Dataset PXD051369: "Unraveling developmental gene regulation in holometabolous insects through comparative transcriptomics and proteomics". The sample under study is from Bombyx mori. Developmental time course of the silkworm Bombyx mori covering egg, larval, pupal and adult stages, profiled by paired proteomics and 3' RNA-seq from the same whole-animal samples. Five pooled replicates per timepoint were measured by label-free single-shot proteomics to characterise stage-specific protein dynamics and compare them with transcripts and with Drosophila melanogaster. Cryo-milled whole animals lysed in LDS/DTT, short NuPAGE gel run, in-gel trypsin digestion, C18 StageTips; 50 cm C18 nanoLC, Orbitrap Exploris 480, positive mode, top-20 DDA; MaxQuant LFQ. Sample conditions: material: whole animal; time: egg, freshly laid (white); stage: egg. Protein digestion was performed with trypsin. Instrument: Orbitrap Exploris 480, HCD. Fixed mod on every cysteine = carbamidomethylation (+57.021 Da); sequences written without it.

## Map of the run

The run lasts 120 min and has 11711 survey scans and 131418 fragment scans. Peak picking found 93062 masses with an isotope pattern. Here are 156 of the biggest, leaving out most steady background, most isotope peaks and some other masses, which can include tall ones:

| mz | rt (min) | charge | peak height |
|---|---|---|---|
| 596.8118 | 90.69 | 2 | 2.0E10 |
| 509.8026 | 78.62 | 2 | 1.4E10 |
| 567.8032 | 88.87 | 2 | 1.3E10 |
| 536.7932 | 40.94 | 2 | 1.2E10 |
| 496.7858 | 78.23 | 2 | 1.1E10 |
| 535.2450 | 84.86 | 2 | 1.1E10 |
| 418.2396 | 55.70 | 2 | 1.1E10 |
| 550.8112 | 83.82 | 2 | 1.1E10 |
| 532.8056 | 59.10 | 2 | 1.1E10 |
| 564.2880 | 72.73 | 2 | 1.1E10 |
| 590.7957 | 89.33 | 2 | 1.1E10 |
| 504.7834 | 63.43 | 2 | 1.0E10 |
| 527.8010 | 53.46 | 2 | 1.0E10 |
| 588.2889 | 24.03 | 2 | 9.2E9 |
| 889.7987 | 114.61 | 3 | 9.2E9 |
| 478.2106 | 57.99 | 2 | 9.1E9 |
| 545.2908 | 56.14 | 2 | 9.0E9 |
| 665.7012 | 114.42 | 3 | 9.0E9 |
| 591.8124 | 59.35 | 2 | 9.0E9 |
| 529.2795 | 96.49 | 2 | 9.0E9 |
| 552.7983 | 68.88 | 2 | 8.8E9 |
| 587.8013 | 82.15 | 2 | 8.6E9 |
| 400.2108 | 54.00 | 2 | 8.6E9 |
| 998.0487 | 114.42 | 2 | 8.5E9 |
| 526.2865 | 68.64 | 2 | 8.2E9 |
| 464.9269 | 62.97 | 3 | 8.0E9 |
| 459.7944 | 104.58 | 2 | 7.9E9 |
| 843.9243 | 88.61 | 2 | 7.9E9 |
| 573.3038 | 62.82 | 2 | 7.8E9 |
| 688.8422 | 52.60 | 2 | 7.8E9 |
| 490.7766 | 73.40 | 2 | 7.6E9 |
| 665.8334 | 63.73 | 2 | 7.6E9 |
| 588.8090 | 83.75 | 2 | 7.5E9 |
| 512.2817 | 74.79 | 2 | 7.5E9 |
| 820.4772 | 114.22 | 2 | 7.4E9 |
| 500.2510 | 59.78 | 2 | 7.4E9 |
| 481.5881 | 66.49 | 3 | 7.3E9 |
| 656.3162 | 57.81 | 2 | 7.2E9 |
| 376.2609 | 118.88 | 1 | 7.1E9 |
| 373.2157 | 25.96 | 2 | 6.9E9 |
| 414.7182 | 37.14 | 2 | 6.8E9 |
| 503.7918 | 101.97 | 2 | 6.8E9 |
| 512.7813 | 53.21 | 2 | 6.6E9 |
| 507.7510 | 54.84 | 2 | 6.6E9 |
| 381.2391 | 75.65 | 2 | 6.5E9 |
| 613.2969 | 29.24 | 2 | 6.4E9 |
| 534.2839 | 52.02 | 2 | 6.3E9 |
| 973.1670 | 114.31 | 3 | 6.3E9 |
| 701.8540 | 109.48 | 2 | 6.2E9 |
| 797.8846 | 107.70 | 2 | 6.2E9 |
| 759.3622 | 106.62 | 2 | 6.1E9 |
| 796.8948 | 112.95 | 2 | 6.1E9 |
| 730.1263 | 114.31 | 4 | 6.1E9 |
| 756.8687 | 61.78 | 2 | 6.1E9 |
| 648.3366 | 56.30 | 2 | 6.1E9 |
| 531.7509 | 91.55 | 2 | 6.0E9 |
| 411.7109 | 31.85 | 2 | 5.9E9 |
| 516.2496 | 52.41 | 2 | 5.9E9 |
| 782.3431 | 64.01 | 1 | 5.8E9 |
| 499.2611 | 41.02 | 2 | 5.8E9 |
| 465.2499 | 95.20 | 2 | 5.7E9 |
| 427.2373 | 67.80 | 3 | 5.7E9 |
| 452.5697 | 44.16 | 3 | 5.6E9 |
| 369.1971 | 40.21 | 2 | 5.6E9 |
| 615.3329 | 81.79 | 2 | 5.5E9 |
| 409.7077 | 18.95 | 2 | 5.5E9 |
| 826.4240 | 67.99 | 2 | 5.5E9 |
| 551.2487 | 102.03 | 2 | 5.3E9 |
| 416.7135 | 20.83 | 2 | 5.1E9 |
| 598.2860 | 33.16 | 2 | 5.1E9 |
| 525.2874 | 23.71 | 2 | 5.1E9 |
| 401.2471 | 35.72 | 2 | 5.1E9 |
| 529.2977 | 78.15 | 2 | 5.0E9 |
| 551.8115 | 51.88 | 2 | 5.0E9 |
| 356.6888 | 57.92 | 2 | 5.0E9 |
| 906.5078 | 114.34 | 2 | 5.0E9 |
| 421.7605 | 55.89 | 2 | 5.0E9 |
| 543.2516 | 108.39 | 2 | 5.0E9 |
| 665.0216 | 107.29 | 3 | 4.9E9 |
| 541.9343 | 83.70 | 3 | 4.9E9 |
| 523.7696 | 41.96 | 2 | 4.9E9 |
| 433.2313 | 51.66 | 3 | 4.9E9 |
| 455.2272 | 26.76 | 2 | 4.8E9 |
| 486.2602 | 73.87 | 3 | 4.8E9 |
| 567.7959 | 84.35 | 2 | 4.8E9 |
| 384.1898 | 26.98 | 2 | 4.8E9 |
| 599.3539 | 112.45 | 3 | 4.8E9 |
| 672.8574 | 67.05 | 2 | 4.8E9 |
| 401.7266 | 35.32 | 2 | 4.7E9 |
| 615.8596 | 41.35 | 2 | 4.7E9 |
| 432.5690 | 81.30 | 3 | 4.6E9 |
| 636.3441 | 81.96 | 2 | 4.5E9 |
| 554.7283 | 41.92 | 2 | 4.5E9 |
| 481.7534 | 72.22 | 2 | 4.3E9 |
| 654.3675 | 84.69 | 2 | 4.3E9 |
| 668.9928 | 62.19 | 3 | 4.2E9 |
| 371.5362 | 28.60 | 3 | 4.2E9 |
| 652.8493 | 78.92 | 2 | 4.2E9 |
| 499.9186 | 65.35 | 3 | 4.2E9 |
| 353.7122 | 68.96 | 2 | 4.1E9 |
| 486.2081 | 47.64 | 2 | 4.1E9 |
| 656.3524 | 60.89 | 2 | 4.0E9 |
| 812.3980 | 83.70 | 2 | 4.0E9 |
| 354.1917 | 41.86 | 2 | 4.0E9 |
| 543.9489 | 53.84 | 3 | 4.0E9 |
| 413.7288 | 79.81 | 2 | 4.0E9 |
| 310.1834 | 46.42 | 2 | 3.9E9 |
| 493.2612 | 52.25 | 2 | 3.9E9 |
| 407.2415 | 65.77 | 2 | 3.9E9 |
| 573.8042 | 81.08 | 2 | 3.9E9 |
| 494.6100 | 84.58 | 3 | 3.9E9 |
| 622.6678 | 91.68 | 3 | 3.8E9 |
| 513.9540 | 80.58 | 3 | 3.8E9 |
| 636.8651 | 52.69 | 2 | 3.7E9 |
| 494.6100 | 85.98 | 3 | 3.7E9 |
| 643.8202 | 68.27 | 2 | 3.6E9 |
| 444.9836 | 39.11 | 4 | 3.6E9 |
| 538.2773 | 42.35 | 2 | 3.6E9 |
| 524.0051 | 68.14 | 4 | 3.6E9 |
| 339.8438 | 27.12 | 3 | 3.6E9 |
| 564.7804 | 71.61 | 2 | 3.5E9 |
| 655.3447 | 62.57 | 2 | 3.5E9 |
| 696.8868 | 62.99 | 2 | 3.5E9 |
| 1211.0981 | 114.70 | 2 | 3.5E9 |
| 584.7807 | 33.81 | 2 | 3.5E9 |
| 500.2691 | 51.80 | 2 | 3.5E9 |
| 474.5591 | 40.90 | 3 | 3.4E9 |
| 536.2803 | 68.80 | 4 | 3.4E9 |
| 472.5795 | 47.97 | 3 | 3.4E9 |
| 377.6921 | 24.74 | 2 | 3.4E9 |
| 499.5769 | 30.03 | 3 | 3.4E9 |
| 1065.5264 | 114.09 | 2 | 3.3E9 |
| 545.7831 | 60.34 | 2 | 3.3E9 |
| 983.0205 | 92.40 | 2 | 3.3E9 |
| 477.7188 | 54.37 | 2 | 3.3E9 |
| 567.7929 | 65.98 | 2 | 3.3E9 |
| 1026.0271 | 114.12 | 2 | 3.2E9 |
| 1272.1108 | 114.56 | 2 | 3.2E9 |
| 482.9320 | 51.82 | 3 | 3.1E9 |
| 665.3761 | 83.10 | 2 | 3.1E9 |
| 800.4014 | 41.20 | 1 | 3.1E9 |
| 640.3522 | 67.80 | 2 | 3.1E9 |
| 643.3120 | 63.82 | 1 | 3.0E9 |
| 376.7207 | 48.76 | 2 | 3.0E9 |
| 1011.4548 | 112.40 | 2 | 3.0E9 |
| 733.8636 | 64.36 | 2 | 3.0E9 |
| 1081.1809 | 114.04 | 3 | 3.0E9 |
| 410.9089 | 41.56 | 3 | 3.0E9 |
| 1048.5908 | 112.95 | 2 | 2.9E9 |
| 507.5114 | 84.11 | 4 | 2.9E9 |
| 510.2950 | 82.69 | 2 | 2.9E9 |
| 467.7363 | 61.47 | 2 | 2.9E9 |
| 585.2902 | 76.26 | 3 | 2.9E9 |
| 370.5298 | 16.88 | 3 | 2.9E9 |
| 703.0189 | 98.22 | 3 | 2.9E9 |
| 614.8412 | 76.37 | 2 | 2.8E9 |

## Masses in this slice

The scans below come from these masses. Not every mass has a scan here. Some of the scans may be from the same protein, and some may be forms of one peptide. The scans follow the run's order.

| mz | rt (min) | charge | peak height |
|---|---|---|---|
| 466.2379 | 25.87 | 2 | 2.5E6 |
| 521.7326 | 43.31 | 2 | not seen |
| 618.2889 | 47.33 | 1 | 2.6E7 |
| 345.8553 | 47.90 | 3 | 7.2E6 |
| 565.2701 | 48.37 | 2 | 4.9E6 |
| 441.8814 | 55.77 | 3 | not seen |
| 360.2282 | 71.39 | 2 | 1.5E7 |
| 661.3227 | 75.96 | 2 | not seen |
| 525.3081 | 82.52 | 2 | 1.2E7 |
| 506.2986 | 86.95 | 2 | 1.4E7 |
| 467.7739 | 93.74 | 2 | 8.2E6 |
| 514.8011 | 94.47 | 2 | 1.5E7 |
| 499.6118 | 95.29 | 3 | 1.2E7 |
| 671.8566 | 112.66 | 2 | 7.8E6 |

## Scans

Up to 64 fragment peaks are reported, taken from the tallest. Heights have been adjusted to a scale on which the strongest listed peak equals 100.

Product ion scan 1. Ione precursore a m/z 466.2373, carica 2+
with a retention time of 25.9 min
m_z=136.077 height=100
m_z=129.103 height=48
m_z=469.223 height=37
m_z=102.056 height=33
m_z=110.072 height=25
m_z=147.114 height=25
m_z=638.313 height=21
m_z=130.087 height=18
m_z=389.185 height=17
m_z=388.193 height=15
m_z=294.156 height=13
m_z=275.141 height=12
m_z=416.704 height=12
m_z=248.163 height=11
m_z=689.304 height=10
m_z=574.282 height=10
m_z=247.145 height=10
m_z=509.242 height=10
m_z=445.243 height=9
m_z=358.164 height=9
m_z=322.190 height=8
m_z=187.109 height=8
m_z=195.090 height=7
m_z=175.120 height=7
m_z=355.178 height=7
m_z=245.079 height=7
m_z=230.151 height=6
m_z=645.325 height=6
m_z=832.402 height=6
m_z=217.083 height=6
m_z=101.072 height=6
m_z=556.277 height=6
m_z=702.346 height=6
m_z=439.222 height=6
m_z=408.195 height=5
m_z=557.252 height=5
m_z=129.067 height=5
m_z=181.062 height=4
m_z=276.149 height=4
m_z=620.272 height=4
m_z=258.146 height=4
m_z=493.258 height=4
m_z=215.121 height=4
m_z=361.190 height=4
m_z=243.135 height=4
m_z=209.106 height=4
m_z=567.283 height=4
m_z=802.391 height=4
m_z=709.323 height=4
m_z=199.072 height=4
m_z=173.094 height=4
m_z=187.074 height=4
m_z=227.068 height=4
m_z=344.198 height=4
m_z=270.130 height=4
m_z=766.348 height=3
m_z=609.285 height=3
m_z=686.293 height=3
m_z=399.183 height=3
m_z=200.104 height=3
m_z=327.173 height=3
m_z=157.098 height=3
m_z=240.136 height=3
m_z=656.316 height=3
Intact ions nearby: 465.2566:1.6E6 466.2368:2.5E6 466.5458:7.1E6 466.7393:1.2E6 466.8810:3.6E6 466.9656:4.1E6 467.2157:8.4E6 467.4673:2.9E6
Suggested sequence: not identified

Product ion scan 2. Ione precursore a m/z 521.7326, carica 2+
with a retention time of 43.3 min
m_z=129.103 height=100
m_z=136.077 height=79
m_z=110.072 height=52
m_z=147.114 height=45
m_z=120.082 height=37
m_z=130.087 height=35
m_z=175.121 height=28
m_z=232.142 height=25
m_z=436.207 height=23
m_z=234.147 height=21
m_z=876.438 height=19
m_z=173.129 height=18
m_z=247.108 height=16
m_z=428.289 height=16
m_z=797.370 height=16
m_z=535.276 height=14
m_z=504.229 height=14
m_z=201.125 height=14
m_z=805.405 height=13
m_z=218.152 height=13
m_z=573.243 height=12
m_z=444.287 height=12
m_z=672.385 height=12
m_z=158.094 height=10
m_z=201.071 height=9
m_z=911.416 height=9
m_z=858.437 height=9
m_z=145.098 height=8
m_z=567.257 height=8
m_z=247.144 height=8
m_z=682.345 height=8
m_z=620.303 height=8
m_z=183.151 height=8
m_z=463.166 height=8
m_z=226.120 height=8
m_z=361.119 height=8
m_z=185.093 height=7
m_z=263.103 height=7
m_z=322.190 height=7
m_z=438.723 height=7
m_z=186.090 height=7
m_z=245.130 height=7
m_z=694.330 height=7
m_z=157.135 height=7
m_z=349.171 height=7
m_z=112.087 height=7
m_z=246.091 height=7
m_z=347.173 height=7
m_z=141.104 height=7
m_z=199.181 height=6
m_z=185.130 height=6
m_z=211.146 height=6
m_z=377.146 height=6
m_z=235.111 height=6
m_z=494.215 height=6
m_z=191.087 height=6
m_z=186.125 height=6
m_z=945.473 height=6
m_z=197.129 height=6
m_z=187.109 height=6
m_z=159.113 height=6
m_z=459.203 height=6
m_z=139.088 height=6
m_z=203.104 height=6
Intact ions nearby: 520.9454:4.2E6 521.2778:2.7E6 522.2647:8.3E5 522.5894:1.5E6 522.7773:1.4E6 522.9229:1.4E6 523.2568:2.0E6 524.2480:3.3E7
Suggested sequence: MNDFVSDSK, probability 99%
Identified fragments: y1-H2O = 129.103, y1 = 147.114, imm(F) = 120.082, y1-NH3 = 130.087, y4 = 436.207, y2 = 234.147, y7 = 797.370, y5 = 535.276, y8 = 911.416, y6 = 682.345, b3 = 361.119, y3 = 349.171, b2 = 246.091, int(NDF) = 377.146

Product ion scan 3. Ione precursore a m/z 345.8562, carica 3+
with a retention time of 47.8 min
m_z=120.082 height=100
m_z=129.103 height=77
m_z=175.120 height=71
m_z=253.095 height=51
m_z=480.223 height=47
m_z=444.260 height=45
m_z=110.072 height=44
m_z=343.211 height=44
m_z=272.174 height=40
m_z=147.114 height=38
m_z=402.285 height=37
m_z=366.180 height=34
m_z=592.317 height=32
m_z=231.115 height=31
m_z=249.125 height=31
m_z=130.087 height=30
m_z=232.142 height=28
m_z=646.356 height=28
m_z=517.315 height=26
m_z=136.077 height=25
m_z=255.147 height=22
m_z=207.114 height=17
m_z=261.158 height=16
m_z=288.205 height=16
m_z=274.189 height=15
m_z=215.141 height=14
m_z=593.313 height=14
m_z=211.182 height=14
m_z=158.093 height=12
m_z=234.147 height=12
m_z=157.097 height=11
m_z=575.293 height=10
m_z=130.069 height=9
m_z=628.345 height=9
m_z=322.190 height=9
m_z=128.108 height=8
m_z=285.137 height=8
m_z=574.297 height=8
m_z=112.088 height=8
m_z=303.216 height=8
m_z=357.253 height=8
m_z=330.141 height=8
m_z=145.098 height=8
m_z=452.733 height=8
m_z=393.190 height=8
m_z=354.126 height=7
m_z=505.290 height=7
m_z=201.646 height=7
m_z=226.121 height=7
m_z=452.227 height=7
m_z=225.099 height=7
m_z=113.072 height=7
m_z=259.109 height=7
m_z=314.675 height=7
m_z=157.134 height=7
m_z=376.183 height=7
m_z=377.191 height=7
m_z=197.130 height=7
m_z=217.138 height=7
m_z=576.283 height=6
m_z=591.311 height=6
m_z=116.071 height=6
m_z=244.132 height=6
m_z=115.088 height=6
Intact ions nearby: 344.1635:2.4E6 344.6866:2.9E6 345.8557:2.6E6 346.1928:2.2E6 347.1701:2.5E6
Suggested sequence: IEFEDVRK, probability 99%
Identified fragments: imm(F) = 120.082, y1-H2O = 129.103, y1 = 147.114, y3 = 402.285, y1-NH3 = 130.087, y5 = 646.356, y4 = 517.315, a2 = 215.141, y5-H2O = 628.345, imm(R-NH3) = 112.088, y2 = 303.216, y7-H2O^2 = 452.733, y3^2 = 201.646, y5-H2O^2 = 314.675

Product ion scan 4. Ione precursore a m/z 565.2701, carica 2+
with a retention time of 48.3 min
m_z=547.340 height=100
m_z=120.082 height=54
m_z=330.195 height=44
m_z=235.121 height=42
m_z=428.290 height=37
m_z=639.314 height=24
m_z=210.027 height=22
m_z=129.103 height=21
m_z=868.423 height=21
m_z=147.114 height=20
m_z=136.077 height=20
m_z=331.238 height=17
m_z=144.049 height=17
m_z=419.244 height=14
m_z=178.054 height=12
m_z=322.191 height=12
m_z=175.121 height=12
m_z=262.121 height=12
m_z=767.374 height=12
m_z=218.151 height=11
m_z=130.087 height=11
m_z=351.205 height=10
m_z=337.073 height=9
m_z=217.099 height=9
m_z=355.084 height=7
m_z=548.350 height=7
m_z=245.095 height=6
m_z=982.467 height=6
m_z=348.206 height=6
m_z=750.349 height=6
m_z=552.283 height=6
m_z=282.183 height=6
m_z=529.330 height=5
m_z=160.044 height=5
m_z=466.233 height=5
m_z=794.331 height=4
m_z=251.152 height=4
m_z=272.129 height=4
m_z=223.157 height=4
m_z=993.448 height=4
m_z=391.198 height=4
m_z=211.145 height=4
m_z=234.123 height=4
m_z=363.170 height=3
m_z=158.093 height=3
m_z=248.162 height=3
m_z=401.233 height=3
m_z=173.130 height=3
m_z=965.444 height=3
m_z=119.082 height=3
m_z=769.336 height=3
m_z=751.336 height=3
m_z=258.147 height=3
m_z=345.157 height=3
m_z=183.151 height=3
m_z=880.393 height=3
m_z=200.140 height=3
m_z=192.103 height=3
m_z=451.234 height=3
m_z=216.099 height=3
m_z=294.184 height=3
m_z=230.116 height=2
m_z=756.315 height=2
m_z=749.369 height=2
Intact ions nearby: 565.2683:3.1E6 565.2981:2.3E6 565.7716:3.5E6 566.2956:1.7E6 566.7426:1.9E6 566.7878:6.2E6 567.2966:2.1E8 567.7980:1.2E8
Suggested sequence: FNTQSTEFR, probability 99%
Identified fragments: imm(F) = 120.082, y5 = 639.314, y7 = 868.423, y2 = 322.191, y1 = 175.121, b2 = 262.121, y6 = 767.374, b2-NH3 = 245.095, y8 = 982.467, y6-NH3 = 750.349, y4 = 552.283, a2 = 234.123, b3 = 363.170, y1-NH3 = 158.093, y8-NH3 = 965.444, b3-H2O = 345.157, y3 = 451.234, y6-H2O = 749.369

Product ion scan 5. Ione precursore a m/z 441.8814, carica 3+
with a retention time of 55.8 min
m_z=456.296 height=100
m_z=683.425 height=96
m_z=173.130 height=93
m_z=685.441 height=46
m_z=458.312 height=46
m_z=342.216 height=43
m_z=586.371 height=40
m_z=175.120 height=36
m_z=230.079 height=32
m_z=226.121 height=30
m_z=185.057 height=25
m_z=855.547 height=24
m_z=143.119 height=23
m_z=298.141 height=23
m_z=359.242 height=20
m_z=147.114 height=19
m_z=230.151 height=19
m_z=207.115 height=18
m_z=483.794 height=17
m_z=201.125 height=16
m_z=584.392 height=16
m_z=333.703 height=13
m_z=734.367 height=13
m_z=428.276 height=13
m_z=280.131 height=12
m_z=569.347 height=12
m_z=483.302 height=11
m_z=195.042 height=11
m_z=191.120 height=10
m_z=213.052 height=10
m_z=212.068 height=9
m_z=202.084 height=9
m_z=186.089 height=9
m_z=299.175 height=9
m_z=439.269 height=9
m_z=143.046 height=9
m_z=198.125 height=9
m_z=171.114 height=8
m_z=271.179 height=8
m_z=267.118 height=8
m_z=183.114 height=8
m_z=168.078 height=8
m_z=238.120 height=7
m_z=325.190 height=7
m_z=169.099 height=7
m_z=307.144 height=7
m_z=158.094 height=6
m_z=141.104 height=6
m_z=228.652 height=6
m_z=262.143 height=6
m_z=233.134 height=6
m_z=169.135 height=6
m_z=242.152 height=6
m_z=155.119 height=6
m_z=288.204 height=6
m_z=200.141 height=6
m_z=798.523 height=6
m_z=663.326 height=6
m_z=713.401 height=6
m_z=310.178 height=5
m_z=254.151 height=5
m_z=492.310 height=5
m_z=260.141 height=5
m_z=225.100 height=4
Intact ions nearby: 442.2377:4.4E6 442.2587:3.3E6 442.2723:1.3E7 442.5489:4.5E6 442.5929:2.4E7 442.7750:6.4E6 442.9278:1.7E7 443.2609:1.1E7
Suggested sequence: FAFSHAMAQSAR, probability 90%
Identified fragments: y1 = 175.120, y7 = 734.367, a2 = 191.120, y1-NH3 = 158.094, y6 = 663.326

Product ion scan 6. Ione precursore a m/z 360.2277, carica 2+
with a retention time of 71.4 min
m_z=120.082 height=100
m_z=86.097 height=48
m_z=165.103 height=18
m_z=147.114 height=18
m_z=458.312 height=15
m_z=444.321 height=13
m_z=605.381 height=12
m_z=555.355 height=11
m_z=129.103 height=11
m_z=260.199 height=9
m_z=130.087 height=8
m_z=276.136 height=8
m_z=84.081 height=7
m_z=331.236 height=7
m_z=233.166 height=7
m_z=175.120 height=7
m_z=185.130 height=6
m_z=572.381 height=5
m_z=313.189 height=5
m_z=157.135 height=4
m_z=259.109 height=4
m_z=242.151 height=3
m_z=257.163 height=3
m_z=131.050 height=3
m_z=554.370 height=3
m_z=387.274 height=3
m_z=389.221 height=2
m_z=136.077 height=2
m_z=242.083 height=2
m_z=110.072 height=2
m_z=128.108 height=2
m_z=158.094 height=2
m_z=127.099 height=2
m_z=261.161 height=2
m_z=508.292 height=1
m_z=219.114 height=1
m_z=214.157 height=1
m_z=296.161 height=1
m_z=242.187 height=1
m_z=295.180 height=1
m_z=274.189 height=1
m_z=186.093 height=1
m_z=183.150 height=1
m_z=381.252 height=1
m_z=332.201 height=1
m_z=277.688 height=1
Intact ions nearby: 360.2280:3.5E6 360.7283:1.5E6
Suggested sequence: FAGLALK, probability 99%
Identified fragments: imm(F) = 120.082, imm(L/I) = 86.097, y1 = 147.114, y4 = 444.321, y6-NH3 = 555.355, y1-H2O = 129.103, y2 = 260.199, y1-NH3 = 130.087, b3 = 276.136, imm(K-NH3) = 84.081, y3 = 331.236, int(LA) = 185.130, y6 = 572.381, int(AGLA) = 313.189, int(LA-CO) = 157.135, int(AGL) = 242.151, b4 = 389.221, b2 = 219.114, y2-H2O = 242.187

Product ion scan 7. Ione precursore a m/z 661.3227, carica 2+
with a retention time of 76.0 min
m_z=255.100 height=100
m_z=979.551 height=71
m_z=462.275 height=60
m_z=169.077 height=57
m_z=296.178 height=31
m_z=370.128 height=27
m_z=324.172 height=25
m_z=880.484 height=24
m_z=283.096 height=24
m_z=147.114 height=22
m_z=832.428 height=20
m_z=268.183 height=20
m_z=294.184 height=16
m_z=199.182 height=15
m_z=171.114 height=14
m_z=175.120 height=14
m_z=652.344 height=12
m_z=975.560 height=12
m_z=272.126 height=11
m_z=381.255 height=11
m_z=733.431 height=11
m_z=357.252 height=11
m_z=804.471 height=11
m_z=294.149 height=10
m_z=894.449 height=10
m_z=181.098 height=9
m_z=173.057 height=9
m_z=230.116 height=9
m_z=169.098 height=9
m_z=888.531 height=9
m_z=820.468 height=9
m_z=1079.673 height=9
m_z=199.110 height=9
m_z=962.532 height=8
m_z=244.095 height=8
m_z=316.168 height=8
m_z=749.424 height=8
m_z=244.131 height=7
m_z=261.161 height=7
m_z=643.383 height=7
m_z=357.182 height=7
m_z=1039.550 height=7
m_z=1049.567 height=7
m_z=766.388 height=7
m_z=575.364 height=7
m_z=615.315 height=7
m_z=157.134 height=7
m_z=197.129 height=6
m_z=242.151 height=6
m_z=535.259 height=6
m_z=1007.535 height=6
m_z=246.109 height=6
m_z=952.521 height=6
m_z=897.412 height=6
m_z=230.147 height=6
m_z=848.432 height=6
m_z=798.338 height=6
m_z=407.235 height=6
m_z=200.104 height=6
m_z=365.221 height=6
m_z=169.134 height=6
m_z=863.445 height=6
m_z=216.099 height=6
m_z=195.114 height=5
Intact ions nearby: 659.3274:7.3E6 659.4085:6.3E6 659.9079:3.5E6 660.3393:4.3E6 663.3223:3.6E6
Suggested sequence: unknown

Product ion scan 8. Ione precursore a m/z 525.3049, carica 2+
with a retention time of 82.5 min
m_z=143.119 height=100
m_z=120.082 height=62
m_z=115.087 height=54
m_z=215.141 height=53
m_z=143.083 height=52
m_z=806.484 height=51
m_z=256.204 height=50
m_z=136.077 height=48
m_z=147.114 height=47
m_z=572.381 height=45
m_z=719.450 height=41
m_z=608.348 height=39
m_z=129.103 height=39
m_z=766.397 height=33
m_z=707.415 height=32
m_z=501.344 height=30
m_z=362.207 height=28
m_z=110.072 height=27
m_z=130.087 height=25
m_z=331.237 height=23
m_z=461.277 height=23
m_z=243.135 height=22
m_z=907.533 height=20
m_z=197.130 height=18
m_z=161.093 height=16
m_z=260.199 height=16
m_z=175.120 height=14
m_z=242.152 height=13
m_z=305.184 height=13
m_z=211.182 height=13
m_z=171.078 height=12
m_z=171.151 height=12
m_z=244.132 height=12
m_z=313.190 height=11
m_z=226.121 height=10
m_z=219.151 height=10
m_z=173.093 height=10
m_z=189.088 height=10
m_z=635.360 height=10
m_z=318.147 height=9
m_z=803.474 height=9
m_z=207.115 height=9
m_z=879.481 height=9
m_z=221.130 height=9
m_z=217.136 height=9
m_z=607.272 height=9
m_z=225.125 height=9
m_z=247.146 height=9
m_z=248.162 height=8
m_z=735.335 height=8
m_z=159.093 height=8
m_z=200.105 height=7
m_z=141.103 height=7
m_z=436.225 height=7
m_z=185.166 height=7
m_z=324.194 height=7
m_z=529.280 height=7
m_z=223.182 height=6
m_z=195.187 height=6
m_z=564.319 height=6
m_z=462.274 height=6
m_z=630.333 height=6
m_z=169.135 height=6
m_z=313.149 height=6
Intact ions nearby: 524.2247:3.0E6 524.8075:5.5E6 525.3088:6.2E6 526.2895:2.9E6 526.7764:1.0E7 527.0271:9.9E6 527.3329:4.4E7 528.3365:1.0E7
Relative to scan 6, this peptide measures about 330.15 Da heavier. Shared peaks include scan 6's y1, y2, y3 and y6.
Suggested sequence: AATSFAGLALK, probability 99%
Identified fragments: imm(F) = 120.082, a2 = 115.087, b2 = 143.083, y8 = 806.484, y1 = 147.114, y6 = 572.381, y7 = 719.450, y1-H2O = 129.103, y5 = 501.344, y1-NH3 = 130.087, y3 = 331.237, y9 = 907.533, y2 = 260.199, int(AGL) = 242.152, b3 = 244.132, int(AGLA) = 313.190, b3-H2O = 226.121, b4-H2O = 313.149

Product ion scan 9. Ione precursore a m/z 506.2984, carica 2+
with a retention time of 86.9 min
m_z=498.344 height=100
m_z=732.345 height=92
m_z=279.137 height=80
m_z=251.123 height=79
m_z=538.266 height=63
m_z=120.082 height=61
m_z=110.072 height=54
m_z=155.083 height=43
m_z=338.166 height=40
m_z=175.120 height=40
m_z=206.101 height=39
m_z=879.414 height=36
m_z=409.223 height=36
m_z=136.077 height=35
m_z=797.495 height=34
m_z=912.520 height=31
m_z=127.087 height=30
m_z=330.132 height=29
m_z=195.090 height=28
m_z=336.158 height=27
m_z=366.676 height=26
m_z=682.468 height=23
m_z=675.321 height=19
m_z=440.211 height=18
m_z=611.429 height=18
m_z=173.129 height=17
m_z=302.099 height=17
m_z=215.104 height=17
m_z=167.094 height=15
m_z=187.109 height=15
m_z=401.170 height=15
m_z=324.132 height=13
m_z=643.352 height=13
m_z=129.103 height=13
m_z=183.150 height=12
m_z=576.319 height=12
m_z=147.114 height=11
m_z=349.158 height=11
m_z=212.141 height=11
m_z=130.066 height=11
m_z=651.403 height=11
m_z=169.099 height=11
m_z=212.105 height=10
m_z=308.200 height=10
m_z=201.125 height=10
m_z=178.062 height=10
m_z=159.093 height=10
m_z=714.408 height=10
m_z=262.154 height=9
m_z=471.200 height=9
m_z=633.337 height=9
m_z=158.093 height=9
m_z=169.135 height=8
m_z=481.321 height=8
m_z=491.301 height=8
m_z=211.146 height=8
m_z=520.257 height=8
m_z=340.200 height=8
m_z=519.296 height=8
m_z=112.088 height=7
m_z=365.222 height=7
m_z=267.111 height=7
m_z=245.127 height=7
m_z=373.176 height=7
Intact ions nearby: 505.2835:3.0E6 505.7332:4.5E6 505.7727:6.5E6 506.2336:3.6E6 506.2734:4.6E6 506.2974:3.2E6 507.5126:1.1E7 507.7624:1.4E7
Suggested sequence: VDDAIPILR, probability 99%
Identified fragments: y4 = 498.344, y1 = 175.120, y7 = 797.495, y8 = 912.520, b3 = 330.132, y6 = 682.468, y5 = 611.429, int(DDA) = 302.099, b2 = 215.104, a2 = 187.109, b4 = 401.170, y1-NH3 = 158.093, y4-NH3 = 481.321, imm(R-NH3) = 112.088, a4 = 373.176

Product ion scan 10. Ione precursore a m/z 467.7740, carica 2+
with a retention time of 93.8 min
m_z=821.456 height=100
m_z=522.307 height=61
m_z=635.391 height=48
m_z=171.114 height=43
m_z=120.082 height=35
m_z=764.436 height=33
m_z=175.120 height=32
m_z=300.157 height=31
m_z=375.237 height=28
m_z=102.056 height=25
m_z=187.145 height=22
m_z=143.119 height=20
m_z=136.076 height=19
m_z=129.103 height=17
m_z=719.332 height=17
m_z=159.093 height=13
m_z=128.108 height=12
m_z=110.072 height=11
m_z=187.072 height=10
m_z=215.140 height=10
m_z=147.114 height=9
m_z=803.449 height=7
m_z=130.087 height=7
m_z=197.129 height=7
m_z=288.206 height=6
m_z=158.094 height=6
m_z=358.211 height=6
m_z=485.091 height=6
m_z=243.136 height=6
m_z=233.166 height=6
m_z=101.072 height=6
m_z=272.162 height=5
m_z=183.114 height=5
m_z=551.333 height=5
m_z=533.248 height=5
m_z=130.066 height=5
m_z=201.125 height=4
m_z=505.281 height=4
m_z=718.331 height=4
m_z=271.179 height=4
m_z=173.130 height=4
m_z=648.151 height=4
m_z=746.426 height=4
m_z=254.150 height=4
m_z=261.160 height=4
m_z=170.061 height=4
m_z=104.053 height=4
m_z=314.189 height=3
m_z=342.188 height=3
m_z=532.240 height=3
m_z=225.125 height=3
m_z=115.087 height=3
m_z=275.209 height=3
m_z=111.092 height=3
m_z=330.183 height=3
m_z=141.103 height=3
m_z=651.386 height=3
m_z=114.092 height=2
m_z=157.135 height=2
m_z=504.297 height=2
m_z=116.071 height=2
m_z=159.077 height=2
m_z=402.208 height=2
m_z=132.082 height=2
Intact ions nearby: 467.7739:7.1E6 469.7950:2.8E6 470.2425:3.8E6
Suggested sequence: LGELFSLR, probability 99%
Identified fragments: y7 = 821.456, y4 = 522.307, y5 = 635.391, b2 = 171.114, imm(F) = 120.082, y6 = 764.436, y1 = 175.120, b3 = 300.157, y3 = 375.237, imm(E) = 102.056, a2 = 143.119, int(GE) = 187.072, int(EL-CO) = 215.140, y7-H2O = 803.449, y2 = 288.206, y1-NH3 = 158.094, y3-NH3 = 358.211, int(EL) = 243.136, int(LF-CO) = 233.166, a3 = 272.162, int(SL-H2O) = 183.114, int(SL) = 201.125, y4-NH3 = 505.281, y2-NH3 = 271.179, int(SL-CO) = 173.130, y6-H2O = 746.426, int(LF) = 261.160, int(EL-H2O) = 225.125, y4-H2O = 504.297, int(GE-CO) = 159.077

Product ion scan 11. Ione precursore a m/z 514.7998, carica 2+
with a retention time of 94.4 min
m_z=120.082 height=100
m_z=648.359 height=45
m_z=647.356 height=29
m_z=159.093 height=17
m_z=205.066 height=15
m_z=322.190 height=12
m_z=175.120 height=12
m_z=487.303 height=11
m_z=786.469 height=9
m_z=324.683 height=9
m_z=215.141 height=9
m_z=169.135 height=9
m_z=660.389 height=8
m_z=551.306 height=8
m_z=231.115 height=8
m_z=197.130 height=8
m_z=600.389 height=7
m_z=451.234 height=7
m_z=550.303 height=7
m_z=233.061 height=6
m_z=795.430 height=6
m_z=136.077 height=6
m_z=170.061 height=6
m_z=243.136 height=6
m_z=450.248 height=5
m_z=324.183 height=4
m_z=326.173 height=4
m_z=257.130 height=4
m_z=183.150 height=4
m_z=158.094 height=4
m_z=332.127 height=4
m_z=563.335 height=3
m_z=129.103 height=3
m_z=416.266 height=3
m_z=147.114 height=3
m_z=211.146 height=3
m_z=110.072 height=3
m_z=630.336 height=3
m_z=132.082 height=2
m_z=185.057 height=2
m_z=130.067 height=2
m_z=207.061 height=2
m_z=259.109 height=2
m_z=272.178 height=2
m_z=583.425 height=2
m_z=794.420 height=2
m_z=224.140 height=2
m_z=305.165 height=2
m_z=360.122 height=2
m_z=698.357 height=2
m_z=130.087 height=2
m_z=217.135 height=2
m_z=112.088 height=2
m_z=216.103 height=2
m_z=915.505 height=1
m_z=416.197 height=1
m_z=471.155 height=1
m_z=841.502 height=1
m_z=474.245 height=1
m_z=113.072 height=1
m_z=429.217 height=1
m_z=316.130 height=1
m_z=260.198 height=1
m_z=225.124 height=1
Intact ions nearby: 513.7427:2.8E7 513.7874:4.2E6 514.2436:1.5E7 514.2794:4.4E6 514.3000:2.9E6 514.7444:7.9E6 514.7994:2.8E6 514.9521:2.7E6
Suggested sequence: LEWLAAAVR, probability 99%
Identified fragments: imm(W) = 159.093, y1 = 175.120, y5 = 487.303, y7 = 786.469, a2 = 215.141, y6 = 600.389, b2 = 243.136, y1-NH3 = 158.094, y4 = 416.266, imm(R-NH3) = 112.088, y8 = 915.505, b3 = 429.217, b2-H2O = 225.124

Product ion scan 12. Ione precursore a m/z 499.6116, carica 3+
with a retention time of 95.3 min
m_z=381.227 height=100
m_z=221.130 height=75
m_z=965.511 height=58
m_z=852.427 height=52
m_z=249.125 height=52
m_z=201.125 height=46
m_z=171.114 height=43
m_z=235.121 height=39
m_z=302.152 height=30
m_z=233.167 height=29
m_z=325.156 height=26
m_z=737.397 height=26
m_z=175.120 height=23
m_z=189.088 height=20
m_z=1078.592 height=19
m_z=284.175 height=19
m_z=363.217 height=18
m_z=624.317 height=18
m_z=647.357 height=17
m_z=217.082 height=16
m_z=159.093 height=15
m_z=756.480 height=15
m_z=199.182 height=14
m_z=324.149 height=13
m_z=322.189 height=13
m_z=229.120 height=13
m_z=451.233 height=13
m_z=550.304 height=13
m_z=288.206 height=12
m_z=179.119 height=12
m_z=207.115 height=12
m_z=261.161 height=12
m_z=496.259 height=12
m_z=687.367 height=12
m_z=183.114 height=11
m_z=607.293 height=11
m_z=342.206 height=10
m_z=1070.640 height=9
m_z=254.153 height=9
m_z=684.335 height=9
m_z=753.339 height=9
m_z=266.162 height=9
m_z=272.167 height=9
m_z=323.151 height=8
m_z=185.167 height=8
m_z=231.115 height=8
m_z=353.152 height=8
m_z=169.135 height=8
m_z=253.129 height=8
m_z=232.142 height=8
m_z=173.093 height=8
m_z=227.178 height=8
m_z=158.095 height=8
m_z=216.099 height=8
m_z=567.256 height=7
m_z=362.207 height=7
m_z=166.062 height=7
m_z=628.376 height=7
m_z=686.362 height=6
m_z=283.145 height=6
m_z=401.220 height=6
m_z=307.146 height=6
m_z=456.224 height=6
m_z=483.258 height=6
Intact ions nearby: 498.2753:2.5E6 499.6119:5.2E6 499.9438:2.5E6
Suggested sequence: VATFILDLQDPHK, probability 99%
Identified fragments: y3 = 381.227, y8 = 965.511, y7 = 852.427, b2 = 171.114, y6 = 737.397, y9 = 1078.592, y2 = 284.175, y3-H2O = 363.217, y5 = 624.317, y4 = 496.259, y5-NH3 = 607.293, int(ILD) = 342.206, b3-H2O = 254.153, y2-H2O = 266.162, b3 = 272.167, b4-H2O = 401.220, y8^2 = 483.258

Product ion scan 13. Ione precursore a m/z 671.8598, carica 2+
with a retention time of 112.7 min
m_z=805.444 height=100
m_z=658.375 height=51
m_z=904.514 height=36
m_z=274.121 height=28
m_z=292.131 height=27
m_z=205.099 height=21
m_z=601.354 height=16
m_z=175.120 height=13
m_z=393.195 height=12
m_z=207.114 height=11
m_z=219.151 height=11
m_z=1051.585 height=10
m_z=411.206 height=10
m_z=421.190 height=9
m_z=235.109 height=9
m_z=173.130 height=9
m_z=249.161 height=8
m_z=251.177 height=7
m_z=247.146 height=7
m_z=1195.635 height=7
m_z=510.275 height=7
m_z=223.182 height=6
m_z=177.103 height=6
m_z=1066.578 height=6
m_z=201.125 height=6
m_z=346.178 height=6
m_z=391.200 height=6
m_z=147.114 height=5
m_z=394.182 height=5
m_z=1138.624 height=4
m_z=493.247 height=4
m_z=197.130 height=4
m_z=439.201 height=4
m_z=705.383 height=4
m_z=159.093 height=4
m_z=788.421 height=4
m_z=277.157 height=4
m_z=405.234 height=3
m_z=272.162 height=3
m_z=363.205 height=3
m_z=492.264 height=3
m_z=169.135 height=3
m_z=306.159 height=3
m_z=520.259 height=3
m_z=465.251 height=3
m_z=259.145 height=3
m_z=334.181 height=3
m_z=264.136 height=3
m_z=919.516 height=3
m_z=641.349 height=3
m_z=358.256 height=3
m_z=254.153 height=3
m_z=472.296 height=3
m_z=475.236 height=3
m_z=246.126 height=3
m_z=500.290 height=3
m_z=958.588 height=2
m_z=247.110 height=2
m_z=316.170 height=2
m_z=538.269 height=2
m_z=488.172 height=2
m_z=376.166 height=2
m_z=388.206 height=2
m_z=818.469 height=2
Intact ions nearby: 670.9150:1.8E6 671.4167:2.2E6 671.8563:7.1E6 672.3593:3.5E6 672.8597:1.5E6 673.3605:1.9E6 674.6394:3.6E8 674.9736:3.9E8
Suggested sequence: FGSFVFGPVVMR, probability 90%
Identified fragments: y7 = 805.444, y6 = 658.375, y8 = 904.514, b3-H2O = 274.121, b3 = 292.131, b2 = 205.099, y5 = 601.354, y1 = 175.120, int(SF-CO) = 207.114, int(FV-CO) = 219.151, y9 = 1051.585, a4 = 411.206, b4-H2O = 421.190, int(SF) = 235.109, int(FV) = 247.146, y11 = 1195.635, a5 = 510.275, a2 = 177.103, int(GSFV) = 391.200, y10 = 1138.624, int(PV) = 197.130, b4 = 439.201, y7-NH3 = 788.421, y3 = 405.234, int(PV-CO) = 169.135, y2 = 306.159, b5-H2O = 520.259, int(SFV) = 334.181, a3 = 264.136, y6-NH3 = 641.349, int(GPV) = 254.153, int(SFV-H2O) = 316.170, b5 = 538.269, y3-NH3 = 388.206

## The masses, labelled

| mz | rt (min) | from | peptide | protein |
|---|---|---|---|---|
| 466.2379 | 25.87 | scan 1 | unassigned | - |
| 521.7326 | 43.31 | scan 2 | MNDFVSDSK | Pentatricopeptide repeat-containing protein 2 (A0A8R2AFI7) |
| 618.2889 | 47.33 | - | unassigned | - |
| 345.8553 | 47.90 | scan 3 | IEFEDVRK | Pentatricopeptide repeat-containing protein 2 (A0A8R2AFI7) |
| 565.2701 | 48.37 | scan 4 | FNTQSTEFR | Pentatricopeptide repeat-containing protein 2 (A0A8R2AFI7) |
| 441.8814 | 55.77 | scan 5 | FAFSHAMAQSAR | DUF155 domain-containing protein (A0A8R1WIQ8) |
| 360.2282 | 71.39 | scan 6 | FAGLALK | Pentatricopeptide repeat-containing protein 2 (A0A8R2AFI7) |
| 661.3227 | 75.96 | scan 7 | unassigned | - |
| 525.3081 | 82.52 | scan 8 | AATSFAGLALK | Pentatricopeptide repeat-containing protein 2 (A0A8R2AFI7) |
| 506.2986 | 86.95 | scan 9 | VDDAIPILR | Pentatricopeptide repeat-containing protein 2 (A0A8R2AFI7) |
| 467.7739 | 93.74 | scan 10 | LGELFSLR | DUF155 domain-containing protein (A0A8R1WIQ8) |
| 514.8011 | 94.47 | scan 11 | LEWLAAAVR | DUF155 domain-containing protein (A0A8R1WIQ8) |
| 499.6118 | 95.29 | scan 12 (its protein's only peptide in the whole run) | VATFILDLQDPHK | ZP domain-containing protein (A0A8R2M272) (rests on one peptide) |
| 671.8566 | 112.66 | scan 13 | FGSFVFGPVVMR | Pentatricopeptide repeat-containing protein 2 (A0A8R2AFI7) |

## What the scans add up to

- Scans 2, 3, 4, 6, 8, 9 and 13: 7 peptides of Pentatricopeptide repeat-containing protein 2 (A0A8R2AFI7). These scans cover residues 67-75, 105-125, 230-240, 275-283 and 321-328 of its 381 residues.
- Scans 5, 10 and 11: 3 peptides of DUF155 domain-containing protein (A0A8R1WIQ8). These scans cover residues 221-232, 240-248 and 271-278 of its 403 residues.